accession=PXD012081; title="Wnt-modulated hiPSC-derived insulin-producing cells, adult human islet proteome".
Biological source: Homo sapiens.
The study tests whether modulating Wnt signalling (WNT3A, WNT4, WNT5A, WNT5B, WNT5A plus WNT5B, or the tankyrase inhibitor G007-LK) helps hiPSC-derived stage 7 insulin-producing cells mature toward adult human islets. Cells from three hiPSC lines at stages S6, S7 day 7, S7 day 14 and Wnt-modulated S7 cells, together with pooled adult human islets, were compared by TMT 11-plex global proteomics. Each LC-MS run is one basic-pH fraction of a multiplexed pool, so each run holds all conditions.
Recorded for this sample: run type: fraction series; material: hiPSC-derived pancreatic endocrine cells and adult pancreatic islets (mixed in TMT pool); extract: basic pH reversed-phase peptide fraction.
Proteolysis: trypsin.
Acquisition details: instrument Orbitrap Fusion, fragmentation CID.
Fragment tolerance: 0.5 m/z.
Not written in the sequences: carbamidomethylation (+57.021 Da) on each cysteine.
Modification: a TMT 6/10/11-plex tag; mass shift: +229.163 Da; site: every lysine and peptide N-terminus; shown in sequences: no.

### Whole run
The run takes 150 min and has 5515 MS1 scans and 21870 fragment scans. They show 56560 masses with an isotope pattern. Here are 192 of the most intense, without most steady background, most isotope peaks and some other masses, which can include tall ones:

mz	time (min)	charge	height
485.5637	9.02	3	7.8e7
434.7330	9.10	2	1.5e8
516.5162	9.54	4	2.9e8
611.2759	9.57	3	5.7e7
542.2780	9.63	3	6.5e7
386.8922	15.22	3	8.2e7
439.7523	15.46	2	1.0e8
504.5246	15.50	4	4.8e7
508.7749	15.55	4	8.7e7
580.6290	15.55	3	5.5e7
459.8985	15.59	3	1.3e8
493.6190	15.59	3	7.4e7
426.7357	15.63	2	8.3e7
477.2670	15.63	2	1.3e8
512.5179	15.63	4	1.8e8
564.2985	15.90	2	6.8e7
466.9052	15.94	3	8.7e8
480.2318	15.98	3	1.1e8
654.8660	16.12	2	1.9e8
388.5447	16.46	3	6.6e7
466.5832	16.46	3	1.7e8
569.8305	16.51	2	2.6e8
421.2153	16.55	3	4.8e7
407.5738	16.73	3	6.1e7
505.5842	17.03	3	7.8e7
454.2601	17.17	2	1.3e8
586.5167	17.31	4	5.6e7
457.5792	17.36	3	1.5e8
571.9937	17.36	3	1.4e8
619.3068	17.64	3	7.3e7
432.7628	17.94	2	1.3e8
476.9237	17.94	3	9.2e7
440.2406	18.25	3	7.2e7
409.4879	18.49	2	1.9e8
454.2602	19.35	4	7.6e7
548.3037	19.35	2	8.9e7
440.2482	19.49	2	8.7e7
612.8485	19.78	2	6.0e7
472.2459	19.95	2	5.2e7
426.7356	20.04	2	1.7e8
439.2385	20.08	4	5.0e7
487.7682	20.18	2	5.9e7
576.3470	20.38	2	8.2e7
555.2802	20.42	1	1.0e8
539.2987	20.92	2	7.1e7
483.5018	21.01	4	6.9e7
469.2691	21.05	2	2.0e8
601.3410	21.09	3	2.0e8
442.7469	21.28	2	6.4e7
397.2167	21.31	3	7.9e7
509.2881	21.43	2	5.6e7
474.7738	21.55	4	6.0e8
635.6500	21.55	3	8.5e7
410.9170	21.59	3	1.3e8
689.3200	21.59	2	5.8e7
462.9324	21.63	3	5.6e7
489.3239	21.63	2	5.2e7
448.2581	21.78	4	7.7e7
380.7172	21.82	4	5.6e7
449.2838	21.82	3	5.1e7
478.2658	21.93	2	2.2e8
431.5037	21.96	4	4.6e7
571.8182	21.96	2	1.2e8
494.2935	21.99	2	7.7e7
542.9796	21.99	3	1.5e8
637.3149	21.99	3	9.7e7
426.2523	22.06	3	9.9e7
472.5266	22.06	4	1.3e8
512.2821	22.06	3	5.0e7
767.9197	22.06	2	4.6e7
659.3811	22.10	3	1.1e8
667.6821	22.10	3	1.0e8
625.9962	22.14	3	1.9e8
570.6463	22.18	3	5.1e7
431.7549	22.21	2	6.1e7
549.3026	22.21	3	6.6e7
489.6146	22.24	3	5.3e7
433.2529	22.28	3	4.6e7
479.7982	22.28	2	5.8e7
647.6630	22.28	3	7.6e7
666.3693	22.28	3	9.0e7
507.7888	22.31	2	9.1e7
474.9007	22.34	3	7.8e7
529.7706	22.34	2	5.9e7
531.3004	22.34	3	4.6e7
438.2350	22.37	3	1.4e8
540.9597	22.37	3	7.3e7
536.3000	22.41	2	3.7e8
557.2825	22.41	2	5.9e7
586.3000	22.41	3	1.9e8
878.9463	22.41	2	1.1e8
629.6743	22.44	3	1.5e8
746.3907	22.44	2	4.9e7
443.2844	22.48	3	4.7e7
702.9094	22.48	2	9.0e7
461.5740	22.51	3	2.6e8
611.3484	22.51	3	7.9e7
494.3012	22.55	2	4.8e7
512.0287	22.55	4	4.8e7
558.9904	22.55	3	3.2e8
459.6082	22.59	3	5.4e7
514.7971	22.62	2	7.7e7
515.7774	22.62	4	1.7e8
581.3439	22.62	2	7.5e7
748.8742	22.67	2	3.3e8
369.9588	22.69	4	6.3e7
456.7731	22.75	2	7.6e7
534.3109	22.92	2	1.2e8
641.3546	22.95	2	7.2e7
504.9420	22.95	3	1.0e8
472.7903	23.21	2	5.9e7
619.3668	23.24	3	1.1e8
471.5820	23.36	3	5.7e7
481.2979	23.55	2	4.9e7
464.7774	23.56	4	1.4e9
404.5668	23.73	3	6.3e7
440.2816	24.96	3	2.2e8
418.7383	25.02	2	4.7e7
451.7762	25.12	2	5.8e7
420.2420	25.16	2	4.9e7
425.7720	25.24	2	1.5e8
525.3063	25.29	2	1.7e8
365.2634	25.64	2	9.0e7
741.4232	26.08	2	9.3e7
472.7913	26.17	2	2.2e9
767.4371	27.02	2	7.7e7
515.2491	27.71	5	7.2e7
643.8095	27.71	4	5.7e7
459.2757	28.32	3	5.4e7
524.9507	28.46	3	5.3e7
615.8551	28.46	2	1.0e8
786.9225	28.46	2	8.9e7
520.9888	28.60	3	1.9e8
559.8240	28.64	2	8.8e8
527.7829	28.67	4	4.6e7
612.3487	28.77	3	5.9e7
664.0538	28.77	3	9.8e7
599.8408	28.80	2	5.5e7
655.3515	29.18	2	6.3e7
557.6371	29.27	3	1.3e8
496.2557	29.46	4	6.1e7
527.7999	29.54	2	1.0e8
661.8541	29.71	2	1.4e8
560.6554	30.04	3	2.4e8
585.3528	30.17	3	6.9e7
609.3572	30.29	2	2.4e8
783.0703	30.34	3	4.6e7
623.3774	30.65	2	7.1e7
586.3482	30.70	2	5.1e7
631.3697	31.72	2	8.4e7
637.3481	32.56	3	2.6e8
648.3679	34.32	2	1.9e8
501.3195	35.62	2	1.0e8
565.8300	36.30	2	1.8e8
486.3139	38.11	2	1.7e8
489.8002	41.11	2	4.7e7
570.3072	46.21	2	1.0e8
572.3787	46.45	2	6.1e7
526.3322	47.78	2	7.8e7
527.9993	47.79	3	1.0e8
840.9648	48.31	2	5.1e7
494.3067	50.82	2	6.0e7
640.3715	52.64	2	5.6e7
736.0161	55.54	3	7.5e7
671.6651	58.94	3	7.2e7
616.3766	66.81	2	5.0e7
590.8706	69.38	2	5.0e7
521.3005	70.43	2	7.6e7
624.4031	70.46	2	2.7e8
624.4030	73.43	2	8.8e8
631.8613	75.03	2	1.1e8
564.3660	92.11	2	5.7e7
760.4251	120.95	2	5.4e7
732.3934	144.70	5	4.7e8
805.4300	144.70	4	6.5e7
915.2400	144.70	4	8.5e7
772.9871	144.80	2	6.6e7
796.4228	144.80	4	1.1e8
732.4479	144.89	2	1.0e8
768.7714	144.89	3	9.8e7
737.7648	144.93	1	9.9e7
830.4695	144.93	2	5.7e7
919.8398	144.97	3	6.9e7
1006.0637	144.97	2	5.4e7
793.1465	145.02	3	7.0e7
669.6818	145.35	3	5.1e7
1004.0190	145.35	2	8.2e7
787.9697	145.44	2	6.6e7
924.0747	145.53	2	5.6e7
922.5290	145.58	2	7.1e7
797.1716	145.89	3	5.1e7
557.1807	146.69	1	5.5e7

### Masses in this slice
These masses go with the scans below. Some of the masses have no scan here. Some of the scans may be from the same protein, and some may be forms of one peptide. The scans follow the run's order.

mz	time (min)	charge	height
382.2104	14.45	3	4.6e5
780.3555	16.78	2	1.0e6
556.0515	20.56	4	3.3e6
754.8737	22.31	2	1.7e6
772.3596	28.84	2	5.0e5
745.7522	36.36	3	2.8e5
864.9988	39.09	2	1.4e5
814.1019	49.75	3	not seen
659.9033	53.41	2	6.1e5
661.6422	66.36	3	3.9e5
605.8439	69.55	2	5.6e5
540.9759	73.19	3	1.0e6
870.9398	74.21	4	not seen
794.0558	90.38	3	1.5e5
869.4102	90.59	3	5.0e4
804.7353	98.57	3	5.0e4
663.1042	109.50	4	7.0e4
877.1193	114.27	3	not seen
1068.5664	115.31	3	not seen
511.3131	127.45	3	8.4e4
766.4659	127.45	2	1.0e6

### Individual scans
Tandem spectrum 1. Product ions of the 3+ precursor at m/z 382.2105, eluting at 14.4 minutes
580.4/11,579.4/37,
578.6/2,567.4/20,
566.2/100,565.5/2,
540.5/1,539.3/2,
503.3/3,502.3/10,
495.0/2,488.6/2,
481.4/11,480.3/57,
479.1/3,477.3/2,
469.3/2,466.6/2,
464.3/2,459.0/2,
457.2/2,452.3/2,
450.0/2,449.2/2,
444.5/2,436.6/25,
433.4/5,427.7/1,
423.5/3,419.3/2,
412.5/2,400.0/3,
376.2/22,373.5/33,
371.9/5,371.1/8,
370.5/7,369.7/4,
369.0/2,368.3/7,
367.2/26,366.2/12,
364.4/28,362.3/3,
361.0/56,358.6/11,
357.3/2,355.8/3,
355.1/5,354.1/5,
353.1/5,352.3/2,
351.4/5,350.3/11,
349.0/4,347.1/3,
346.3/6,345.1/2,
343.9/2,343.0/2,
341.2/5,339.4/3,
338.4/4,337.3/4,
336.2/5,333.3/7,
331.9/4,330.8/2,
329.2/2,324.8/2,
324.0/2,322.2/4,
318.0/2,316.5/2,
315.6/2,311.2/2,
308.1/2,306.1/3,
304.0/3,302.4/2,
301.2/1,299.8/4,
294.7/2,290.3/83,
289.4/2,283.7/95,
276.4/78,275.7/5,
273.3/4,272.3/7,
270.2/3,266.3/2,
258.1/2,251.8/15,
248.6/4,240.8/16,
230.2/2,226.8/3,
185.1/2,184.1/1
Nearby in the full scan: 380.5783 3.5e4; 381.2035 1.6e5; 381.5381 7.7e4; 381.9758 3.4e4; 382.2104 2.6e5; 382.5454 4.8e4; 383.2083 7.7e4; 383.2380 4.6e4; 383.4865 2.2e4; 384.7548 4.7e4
Annotated peaks: 322.2 y2 +M[+15.9949]R, 566.2 y4 +PM[+15.9949], 283.7 y4^2, 367.2 b1 +H, 480.3 b2 +I, 240.8 b2^2, 579.4 b3 +V, 290.3 b3^2, 376.2 precursor-H2O^3, 368.3 b1+i, 481.4 b2+i, 567.4 y4+i, 580.4 b3+i
Candidate: HIVPM[+15.9949]M[+15.9949]R (prob. 85%)
Protein: Protein furry homolog-like (FRYL, O94915)

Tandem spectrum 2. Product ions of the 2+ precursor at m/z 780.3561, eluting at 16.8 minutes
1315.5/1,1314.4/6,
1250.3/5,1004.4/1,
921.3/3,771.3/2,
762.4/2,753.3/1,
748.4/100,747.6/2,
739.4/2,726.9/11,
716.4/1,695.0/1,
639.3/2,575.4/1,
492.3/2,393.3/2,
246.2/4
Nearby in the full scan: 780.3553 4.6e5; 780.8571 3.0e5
Annotated peaks: 246.2 y2 +AR, 921.3 y8, 393.3 b1 +Y, 492.3 b2 +V, 639.3 b3 +M[+15.9949], 1314.4 b9, 771.3 precursor-H2O^2, 1315.5 b9+i
Candidate: YVM[+15.9949]PSCESDAR (prob. 90%)
Protein: SPARC-related modular calcium-binding protein 1 (SMOC1, Q9H4F8)

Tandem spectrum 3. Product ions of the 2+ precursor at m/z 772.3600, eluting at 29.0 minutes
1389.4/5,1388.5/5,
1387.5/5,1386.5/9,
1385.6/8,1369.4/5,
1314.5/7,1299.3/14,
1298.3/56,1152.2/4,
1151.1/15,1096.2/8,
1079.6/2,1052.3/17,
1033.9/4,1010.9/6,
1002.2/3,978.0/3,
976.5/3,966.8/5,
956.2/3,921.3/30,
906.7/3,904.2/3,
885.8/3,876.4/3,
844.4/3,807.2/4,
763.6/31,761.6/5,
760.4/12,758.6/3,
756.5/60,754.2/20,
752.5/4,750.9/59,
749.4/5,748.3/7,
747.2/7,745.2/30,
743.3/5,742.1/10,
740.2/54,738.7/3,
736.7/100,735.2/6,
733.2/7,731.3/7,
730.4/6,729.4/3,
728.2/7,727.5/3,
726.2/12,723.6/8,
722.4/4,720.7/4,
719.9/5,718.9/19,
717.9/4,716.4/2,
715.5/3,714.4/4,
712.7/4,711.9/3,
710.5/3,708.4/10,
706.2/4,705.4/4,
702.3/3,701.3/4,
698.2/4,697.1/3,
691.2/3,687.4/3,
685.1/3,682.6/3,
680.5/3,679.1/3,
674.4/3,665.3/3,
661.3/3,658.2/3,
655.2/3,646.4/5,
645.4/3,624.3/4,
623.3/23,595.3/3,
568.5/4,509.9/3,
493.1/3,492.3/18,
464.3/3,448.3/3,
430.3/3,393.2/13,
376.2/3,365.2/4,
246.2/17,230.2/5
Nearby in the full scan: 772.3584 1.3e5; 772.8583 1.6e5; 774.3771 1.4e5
Compared with scan 2, this peptide measures about 15.99 Da lighter. Shared peaks include that scan's b1, b2, y2 and y8. Shifted by that mass: that scan's b3 to 623.3, b9 to 1298.3.
Annotated peaks: 246.2 y2 +AR, 448.3 y4 +SD, 921.3 y8, 1052.3 y9 +M, 1151.1 y10 +V, 393.2 b1 +Y, 492.3 b2 +V, 623.3 b3 +M, 1298.3 b9, 1369.4 b10 +A, 365.2 a1, 464.3 a2, 595.3 a3, 763.6 precursor-H2O^2, 493.1 b2+i, 624.3 b3+i, 1152.2 y10+i, 1299.3 b9+i
Candidate: YVMPSCESDAR (prob. 99%)
Protein: SPARC-related modular calcium-binding protein 1 (SMOC1, Q9H4F8)

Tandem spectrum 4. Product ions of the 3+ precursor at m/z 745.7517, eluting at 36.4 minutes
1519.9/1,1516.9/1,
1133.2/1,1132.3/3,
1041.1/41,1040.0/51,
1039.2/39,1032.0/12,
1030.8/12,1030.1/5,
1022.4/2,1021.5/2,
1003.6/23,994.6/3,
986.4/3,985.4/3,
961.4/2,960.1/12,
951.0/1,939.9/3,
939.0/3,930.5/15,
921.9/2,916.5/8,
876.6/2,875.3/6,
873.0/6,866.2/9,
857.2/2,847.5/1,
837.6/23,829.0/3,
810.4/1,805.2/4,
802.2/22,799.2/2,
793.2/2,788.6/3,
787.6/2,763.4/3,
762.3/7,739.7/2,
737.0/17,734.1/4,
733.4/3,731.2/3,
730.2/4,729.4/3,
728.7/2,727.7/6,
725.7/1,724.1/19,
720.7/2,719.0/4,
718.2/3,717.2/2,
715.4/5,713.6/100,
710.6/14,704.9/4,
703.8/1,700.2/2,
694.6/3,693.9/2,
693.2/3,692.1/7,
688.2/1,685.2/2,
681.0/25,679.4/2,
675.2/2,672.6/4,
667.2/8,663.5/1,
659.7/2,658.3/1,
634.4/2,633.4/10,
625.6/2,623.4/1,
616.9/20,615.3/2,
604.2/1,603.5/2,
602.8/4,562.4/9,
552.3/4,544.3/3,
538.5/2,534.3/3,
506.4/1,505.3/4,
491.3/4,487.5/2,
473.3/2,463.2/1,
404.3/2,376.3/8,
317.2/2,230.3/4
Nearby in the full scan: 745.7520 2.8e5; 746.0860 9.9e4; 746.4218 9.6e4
Annotated peaks: 376.3 y1 +K, 505.3 y2 +E, 633.4 y3 +Q, 762.3 y4 +E, 875.3 y5 +L, 1003.6 y6 +Q, 837.6 y10^2, 873.0 y11^2 +A, 916.5 y12^2 +S, 960.1 y13^2 +S, 317.2 b1 +S, 491.3 b3 +SS, 562.4 b4 +A, 552.3 b7^2 +PSK, 616.9 b8^2 +E, 681.0 b9^2 +Q, 802.2 b11^2 +LE, 866.2 b12^2 +Q, 930.5 b13^2 +E, 544.3 b4-H2O, 534.3 a4, 506.4 y2+i, 634.4 y3+i, 763.4 y4+i
Candidate: SSSAPSKEQLEQEK (prob. 99%)
Protein: Eukaryotic translation initiation factor 4 gamma 2 (EIF4G2, P78344)

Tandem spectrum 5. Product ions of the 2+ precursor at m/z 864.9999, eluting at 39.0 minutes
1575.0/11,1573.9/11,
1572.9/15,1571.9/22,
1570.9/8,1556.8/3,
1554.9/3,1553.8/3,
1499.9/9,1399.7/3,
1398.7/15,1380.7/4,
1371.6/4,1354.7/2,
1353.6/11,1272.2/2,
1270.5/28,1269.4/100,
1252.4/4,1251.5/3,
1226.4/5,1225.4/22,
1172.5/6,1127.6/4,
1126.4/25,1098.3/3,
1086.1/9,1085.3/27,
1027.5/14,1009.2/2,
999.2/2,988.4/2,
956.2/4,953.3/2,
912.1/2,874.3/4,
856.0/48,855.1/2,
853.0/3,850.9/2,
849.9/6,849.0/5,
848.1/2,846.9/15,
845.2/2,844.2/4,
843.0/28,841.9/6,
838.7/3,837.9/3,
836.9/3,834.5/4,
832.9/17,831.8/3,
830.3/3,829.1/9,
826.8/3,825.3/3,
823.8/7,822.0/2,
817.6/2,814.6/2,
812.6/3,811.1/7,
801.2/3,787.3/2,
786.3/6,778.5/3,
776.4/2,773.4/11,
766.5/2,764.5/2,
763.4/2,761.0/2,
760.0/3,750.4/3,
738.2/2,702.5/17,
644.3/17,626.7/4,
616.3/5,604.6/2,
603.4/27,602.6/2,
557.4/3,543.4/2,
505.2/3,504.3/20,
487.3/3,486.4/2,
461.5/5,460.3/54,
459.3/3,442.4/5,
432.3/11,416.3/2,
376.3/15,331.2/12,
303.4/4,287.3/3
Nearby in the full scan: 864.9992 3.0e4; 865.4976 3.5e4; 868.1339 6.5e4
Annotated peaks: 376.3 y1 +K, 504.3 y2 +Q, 603.4 y3 +V, 702.5 y4 +V, 773.4 y5 +A, 1085.3 y8 +PNT, 543.4 y8^2, 1172.5 y9 +S, 1269.4 y10 +P, 1398.7 y11 +E, 331.2 b1 +T, 460.3 b2 +E, 557.4 b3 +P, 644.3 b4 +S, 1027.5 b8, 1126.4 b9 +V, 1225.4 b10 +V, 1353.6 b11 +Q, 487.3 y2-NH3, 1380.7 y11-H2O, 432.3 a2, 616.3 a4, 856.0 precursor-H2O^2, 505.2 y2+i, 604.6 y3+i, 1086.1 y8+i, 1226.4 b10+i, 1270.5 y10+i, 1354.7 b11+i, 1399.7 y11+i
Candidate: TEPSPNTAVVQK (prob. 99%)
Protein: Membrane-bound glycerophospholipid O-acyltransferase 2 (MBOAT2, Q6ZWT7)

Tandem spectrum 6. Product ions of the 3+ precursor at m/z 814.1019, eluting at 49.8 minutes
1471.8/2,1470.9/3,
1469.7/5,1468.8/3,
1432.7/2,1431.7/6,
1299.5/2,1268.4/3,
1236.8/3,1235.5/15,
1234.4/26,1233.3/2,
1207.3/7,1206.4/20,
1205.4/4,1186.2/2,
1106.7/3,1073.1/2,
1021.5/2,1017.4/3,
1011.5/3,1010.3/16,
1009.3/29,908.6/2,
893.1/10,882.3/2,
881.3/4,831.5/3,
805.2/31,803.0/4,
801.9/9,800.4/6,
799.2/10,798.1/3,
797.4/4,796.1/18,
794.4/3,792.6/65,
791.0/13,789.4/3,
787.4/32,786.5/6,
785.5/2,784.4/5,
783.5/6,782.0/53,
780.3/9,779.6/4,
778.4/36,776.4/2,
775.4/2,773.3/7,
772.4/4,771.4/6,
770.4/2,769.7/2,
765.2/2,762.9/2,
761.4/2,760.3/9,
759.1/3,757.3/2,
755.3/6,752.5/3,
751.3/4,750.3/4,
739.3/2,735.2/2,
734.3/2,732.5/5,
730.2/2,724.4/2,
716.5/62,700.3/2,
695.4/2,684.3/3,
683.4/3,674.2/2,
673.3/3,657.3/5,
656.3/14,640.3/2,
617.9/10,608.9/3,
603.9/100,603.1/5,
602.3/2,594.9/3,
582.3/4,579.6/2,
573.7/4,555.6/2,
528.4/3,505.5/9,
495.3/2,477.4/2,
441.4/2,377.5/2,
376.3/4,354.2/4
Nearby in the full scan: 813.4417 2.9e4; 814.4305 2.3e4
Annotated peaks: 640.3 y3 +YTK, 755.3 y4 +D, 1206.4 y8, 603.9 y8^2, 1431.7 y11 +PGA, 716.5 y11^2, 780.3 y12^2 +Q, 893.1 y14^2 +PQ, 656.3 b4, 881.3 b6 +PQ, 1009.3 b7 +Q, 1234.4 b10 +PGA, 617.9 b10^2, 735.2 b5-H2O, 657.3 b4+i, 882.3 b6+i, 1010.3 b7+i, 1207.3 y8+i, 1235.5 b10+i, 1432.7 y11+i
Candidate: IGQQPQQPGAPPQ[+0.9840]QDYTK (prob. 70%); IGQQPQQPGAPPQQ[+0.9840]DYTK (prob. 20%)
The doubt is over which residue is modified.
Protein: Far upstream element-binding protein 2 (KHSRP, Q92945)

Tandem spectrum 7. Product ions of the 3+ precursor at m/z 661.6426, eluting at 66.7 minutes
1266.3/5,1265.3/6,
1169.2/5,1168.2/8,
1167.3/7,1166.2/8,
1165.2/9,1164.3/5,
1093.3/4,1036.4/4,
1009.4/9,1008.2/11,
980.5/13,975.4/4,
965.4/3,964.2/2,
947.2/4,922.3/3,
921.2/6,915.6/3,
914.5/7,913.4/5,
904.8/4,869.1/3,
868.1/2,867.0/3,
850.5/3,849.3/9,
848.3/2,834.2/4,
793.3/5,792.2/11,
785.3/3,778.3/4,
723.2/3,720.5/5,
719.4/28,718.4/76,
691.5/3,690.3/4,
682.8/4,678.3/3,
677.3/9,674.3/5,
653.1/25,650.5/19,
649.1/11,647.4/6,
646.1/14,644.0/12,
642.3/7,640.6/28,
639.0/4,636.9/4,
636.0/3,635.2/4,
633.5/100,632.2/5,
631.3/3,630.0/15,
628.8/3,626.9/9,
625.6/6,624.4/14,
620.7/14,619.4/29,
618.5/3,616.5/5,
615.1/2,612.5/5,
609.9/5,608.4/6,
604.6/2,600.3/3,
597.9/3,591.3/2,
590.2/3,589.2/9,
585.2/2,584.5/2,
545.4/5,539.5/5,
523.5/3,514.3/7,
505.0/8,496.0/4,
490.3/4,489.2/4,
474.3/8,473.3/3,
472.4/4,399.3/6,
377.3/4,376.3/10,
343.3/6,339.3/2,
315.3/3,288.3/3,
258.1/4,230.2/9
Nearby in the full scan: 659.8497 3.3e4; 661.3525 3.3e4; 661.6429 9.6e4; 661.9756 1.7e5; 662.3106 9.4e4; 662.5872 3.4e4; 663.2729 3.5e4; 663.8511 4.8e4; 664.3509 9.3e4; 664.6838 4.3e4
Annotated peaks: 399.3 y3 +SHR, 514.3 y4 +D, 677.3 y5 +Y, 792.2 y6 +D, 921.2 y7 +E, 1008.2 y8 +S, 1168.2 y9 +C, 633.5 y10^2 +P, 682.8 y11^2 +V, 619.4 b3 +FIE, 718.4 b4 +V, 975.4 b6 +PC, 624.4 y10-H2O^2, 678.3 y5+i, 719.4 b4+i, 793.3 y6+i, 922.3 y7+i, 1169.2 y9+i
Candidate: FIEVPCSEDYDSHR (prob. 99%)
Protein: 2-oxoglutarate and iron-dependent oxygenase domain-containing protein 3 (OGFOD3, Q6PK18)

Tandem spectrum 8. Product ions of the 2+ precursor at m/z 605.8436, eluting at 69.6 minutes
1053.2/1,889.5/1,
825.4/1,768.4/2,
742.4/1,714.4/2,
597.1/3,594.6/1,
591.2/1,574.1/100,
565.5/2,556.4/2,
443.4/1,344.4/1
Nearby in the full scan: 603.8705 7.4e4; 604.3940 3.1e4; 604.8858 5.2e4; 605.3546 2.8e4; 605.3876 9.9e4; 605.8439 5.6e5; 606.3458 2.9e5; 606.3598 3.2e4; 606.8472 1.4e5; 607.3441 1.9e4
Annotated peaks: 889.5 b6, 597.1 precursor-H2O^2
Candidate: NVLSVM[+15.9949]FR (prob. 90%)
Protein: Transformation/transcription domain-associated protein (TRRAP, Q9Y4A5)

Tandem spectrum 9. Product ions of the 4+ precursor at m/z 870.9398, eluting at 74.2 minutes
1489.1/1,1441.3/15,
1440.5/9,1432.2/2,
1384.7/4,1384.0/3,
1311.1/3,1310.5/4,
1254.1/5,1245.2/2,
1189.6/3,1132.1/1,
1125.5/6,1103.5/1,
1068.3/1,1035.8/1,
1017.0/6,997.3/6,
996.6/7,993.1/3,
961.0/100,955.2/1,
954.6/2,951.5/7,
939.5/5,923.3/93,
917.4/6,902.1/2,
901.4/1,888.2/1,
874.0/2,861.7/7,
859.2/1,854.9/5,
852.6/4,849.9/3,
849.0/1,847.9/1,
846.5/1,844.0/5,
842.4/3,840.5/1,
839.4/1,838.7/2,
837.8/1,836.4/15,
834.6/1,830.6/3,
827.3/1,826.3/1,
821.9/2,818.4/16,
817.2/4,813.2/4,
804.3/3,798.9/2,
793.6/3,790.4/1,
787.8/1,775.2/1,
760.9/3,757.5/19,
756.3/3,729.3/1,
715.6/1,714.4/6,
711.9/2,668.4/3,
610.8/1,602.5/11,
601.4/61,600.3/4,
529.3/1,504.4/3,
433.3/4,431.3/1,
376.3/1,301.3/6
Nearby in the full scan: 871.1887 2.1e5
Annotated peaks: 433.3 y2 +GK, 504.4 y3 +A, 601.4 y4 +P, 301.3 y4^2, 714.4 y5 +I, 923.3 y16^2, 668.4 b11^2, 760.9 b13^2 +NA, 818.4 b14^2 +N[+0.9840], 939.5 b17^2 +GGQ, 996.6 b18^2 +N, 836.4 b23^3, 1384.0 b25^2 +IM[+15.9949], 1440.5 b26^2 +I, 602.5 y4+i
Candidate: GRGGPPGQFHDNAN[+0.9840]GGQNGTVQEIM[+15.9949]IPAGK at M+1 (prob. 75%); GRGGPPGQFHDNANGGQN[+0.9840]GTVQEIM[+15.9949]IPAGK at M+1 (prob. 5%)
Protein: Far upstream element-binding protein 2 (KHSRP, Q92945)

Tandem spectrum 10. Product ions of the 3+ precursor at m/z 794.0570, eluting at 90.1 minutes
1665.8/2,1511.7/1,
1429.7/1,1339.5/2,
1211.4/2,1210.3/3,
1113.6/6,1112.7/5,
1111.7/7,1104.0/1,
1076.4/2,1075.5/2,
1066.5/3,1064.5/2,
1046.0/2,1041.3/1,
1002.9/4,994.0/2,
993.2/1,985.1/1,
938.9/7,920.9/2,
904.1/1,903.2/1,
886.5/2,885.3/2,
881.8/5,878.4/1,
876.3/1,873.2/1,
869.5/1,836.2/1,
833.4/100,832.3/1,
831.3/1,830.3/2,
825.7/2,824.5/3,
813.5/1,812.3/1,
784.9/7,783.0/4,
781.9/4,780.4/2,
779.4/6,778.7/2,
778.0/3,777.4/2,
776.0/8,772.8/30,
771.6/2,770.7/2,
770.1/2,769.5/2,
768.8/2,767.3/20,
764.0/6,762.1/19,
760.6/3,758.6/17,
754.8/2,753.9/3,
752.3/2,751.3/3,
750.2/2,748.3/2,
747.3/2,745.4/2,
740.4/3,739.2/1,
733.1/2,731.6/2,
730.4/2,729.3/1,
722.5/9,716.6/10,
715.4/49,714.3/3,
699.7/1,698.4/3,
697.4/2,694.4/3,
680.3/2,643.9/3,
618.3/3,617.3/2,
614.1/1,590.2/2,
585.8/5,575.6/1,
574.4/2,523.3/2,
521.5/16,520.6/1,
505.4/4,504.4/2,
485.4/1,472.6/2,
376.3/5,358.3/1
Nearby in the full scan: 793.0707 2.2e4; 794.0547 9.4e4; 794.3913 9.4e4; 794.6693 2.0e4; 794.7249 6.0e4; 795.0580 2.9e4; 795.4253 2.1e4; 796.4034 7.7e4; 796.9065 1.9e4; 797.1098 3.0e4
Annotated peaks: 376.3 y1 +K, 505.4 y2 +E, 618.3 y3 +L, 715.4 y4 +P, 1339.5 y9, 521.5 b6^2, 585.8 b7^2 +E, 694.4 b9^2 +GC, 776.0 b10^2 +Y, 1665.8 b11 +D, 833.4 b11^2, 1002.9 b14^2 +PLE, 698.4 y4-NH3, 779.4 b4-H2O, 824.5 b11-H2O^2, 767.3 b10-H2O^2 or b10-NH3^2, 716.6 y4+i, 780.4 b4-H2O+i
Candidate: YFTREDEGCYDPLEK (prob. 99%)
Protein: Carboxypeptidase Z (CPZ, Q66K79)

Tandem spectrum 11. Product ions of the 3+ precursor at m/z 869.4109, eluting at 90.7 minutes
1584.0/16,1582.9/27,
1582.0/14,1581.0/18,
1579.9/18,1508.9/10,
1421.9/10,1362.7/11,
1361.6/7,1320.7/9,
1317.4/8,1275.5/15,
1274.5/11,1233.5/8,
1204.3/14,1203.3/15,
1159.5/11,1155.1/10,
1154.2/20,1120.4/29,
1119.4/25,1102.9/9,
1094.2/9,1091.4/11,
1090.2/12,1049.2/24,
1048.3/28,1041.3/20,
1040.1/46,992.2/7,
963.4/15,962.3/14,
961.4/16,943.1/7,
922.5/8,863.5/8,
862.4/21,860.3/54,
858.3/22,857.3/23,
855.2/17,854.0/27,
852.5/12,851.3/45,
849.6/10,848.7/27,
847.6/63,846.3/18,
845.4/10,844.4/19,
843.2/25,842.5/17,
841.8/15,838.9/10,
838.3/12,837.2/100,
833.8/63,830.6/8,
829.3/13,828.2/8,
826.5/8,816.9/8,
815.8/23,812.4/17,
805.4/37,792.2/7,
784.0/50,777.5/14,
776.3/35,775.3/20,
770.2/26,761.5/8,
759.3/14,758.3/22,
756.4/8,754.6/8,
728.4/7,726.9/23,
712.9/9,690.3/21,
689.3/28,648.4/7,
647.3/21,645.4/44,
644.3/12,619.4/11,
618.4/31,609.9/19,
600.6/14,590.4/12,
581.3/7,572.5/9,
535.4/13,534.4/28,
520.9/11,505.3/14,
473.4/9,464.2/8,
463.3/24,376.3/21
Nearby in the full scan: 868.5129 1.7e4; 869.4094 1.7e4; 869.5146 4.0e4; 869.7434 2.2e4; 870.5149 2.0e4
Annotated peaks: 812.4 y6, 1040.1 y8 +PM, 520.9 y8^2, 1317.4 y10 +YN, 609.9 b9^2, 645.4 b10^2 +A, 726.9 b11^2 +Y, 784.0 b12^2 +N, 1159.5 b18^2, 1041.3 y8+i
Candidate: THLYVCGTGAYNPMCTYVNR (prob. 90%)
Protein: Semaphorin-3F (SEMA3F, Q13275)

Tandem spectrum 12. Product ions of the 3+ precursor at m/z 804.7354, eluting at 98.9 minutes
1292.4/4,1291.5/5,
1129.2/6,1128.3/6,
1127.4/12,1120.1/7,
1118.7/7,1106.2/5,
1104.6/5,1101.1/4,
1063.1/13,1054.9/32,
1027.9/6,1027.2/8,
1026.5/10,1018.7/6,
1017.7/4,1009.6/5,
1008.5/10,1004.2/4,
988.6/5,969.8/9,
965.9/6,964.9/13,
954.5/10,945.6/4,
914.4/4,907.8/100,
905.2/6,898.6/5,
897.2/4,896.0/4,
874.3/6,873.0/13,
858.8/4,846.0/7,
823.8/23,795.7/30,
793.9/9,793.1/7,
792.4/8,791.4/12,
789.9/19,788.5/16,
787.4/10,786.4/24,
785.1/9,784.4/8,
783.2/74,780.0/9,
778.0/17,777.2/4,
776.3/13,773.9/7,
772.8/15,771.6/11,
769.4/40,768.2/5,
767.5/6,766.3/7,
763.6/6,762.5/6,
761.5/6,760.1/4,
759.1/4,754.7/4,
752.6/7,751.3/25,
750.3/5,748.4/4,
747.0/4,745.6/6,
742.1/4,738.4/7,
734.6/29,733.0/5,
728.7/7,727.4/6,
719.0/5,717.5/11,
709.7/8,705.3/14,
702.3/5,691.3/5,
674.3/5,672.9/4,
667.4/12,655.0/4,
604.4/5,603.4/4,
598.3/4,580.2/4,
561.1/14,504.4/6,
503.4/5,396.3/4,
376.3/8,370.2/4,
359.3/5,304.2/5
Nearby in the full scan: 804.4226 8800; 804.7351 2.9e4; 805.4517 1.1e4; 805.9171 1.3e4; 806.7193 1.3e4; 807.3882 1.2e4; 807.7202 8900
Annotated peaks: no ion series assigned
Candidate: no confident match

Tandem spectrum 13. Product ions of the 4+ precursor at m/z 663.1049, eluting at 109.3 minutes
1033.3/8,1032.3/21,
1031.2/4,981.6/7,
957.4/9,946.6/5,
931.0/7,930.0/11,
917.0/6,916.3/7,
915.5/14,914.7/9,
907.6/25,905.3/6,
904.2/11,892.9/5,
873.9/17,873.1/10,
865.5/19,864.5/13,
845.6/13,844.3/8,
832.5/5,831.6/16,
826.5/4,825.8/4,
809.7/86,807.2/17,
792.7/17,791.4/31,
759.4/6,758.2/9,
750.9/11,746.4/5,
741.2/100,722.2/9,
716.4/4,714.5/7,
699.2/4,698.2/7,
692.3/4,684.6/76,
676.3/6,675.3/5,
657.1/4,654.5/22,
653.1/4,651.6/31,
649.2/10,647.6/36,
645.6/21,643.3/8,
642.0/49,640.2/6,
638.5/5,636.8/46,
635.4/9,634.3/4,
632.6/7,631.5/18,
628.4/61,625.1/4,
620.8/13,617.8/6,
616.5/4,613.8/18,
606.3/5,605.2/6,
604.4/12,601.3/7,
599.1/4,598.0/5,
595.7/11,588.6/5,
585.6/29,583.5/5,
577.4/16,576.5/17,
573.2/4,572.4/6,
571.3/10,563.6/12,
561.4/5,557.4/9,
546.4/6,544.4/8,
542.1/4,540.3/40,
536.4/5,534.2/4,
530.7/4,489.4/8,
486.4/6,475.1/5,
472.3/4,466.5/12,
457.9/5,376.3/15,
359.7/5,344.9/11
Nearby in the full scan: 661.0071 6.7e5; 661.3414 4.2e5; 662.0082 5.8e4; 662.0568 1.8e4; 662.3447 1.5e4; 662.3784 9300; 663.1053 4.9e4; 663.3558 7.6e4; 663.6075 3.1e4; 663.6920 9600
Annotated peaks: 631.5 y3 +VKR, 344.9 y4^2 +G, 466.5 y6^2 +NE, 604.4 y8^2 +FE, 684.6 y9^2 +C, 741.2 y10^2 +L, 809.7 y11^2 +H, 873.9 y12^2 +Q, 930.0 y13^2 +L, 486.4 b3 +ANA, 557.4 b4 +A, 628.4 b5 +A, 791.4 b6 +Y, 585.6 b9^2 +LQH, 642.0 b10^2 +L, 540.3 y11^3 or b4-NH3, 722.2 b11^2 or y16^3, 632.6 y3+i
Candidate: ANAAAYLQHLCFENEGVKR (prob. 99%)
Protein: Splicing regulator ARVCF (ARVCF, O00192)

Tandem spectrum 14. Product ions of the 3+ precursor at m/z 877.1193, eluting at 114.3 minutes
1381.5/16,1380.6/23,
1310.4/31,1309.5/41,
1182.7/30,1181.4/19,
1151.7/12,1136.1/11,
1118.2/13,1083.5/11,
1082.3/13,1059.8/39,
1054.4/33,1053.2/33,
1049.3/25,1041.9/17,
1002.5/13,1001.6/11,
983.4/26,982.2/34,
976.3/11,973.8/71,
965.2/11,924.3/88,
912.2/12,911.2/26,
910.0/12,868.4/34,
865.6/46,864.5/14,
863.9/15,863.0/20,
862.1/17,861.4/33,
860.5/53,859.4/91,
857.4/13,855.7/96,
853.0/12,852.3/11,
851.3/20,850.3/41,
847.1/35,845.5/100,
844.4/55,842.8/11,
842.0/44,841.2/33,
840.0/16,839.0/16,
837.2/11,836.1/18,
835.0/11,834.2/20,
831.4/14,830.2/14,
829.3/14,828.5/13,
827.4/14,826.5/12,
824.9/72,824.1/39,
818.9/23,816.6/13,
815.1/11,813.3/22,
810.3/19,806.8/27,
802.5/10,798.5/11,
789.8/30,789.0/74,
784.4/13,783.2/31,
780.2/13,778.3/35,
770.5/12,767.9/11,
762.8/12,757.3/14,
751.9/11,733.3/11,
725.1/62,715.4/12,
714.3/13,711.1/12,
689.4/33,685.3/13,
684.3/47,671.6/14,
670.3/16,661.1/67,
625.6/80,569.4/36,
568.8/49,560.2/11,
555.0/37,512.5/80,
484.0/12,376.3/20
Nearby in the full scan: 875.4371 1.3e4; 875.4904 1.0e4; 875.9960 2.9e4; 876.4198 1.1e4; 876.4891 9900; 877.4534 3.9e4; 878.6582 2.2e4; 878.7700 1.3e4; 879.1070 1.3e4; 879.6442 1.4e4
Annotated peaks: 684.3 y6, 783.2 y7 +V, 982.2 y9 +AQ, 1181.4 y11 +QA, 1309.5 y13 +GA, 1380.6 y14 +A, 1136.1 y22^2, 829.3 b5, 484.0 b6^2 +H, 568.8 b8^2 +GL, 625.6 b9^2 +L, 661.1 b10^2 +A, 689.4 b11^2 +G, 725.1 b12^2 +A, 789.0 b13^2 +Q, 824.9 b14^2 +A, 924.3 b16^2 +AQ, 973.8 b17^2 +V, 1059.8 b19^2 +GD, 512.5 b7^2 or y4, 685.3 y6+i, 784.4 y7+i, 983.4 y9+i, 1310.4 y13+i, 1381.5 y14+i
Candidate: ELLEDHGLLAGAQAAQVGDSYSR (prob. 99%)
Protein: Probable ATP-dependent RNA helicase DHX34 (DHX34, Q14147)

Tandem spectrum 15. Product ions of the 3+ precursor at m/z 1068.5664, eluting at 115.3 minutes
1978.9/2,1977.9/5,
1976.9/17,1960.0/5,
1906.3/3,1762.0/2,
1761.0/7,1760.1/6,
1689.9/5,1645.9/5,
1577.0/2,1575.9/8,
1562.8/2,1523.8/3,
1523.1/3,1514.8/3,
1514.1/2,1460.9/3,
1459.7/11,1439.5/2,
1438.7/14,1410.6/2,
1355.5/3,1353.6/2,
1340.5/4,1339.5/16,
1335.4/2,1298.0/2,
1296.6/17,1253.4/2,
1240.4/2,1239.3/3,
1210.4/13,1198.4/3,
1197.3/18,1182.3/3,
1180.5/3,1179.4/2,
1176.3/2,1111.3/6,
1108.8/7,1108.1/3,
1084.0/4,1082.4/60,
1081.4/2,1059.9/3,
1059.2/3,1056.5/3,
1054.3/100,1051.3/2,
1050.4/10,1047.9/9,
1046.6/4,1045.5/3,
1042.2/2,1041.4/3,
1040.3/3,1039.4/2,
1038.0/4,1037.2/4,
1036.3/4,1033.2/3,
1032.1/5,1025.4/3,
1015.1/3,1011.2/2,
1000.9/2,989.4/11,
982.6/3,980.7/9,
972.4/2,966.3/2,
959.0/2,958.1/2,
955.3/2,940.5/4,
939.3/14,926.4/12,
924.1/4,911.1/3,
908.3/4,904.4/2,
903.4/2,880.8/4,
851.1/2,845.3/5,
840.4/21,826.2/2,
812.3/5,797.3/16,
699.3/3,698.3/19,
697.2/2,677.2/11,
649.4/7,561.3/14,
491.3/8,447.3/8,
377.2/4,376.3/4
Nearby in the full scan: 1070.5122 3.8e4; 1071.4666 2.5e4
Annotated peaks: no ion series assigned
Candidate: unidentified

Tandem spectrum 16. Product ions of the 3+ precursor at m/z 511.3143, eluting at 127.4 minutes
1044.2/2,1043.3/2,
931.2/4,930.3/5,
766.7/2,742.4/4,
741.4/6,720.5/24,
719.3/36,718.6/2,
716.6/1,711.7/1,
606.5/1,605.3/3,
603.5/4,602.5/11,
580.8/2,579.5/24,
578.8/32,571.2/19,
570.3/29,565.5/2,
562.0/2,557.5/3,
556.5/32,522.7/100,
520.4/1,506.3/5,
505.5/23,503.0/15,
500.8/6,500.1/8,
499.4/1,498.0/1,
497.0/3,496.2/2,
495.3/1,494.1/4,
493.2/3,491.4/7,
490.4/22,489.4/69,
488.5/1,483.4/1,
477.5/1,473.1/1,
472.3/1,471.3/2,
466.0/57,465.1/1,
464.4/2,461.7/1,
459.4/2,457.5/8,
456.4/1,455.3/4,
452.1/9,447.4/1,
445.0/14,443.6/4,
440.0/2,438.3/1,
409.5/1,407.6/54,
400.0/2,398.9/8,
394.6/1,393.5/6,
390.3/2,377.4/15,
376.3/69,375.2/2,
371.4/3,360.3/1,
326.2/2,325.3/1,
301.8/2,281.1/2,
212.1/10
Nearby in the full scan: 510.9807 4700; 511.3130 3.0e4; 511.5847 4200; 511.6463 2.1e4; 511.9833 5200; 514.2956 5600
Annotated peaks: 376.3 y1 +K, 489.4 y2 +I, 602.5 y3 +L, 407.6 y5^2 +PN, 605.3 b3 +FEV, 719.3 b4 +N, 466.0 b6^2 +PN, 522.7 b7^2 +L, 471.3 y2-H2O, 578.8 b8^2 or y8^2, 377.4 y1+i, 490.4 y2+i, 603.5 y3+i
Candidate: FEVNPNLIK (prob. 99%)
Protein: CTP synthase 2 (CTPS2, Q9NRF8)

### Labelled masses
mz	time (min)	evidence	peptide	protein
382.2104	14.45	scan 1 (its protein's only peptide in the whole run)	HIVPM[+15.9949]M[+15.9949]R	FRYL (rests on one peptide)
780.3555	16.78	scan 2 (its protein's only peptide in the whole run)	YVM[+15.9949]PSCESDAR	SMOC1 (rests on one peptide)
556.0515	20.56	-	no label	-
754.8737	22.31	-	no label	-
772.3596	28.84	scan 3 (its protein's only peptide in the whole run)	YVMPSCESDAR	SMOC1 (rests on one peptide)
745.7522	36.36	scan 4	SSSAPSKEQLEQEK	EIF4G2
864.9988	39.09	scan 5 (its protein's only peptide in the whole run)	TEPSPNTAVVQK	MBOAT2 (rests on one peptide)
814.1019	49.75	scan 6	IGQQPQQPGAPPQ[+0.9840]QDYTK (site uncertain)	KHSRP
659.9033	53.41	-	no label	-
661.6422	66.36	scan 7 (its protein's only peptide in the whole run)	FIEVPCSEDYDSHR	OGFOD3 (rests on one peptide)
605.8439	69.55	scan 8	NVLSVM[+15.9949]FR	TRRAP
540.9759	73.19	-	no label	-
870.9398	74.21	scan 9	GRGGPPGQFHDNAN[+0.9840]GGQNGTVQEIM[+15.9949]IPAGK at M+1 (uncertain)	KHSRP
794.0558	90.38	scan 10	YFTREDEGCYDPLEK	CPZ
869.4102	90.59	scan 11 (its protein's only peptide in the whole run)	THLYVCGTGAYNPMCTYVNR	SEMA3F (rests on one peptide)
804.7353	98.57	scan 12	no label	-
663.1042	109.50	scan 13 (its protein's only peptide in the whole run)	ANAAAYLQHLCFENEGVKR	ARVCF (rests on one peptide)
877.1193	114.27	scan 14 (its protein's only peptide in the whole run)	ELLEDHGLLAGAQAAQVGDSYSR	DHX34 (rests on one peptide)
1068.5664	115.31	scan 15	no label	-
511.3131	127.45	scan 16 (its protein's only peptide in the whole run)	FEVNPNLIK	CTPS2 (rests on one peptide)
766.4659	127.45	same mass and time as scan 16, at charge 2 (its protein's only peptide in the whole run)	FEVNPNLIK	CTPS2 (rests on one peptide)

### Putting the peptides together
- Scans 6 and 9: 2 peptides of Far upstream element-binding protein 2 (KHSRP, Q92945). These scans cover residues 215-244 and 629-646 of its 711 residues.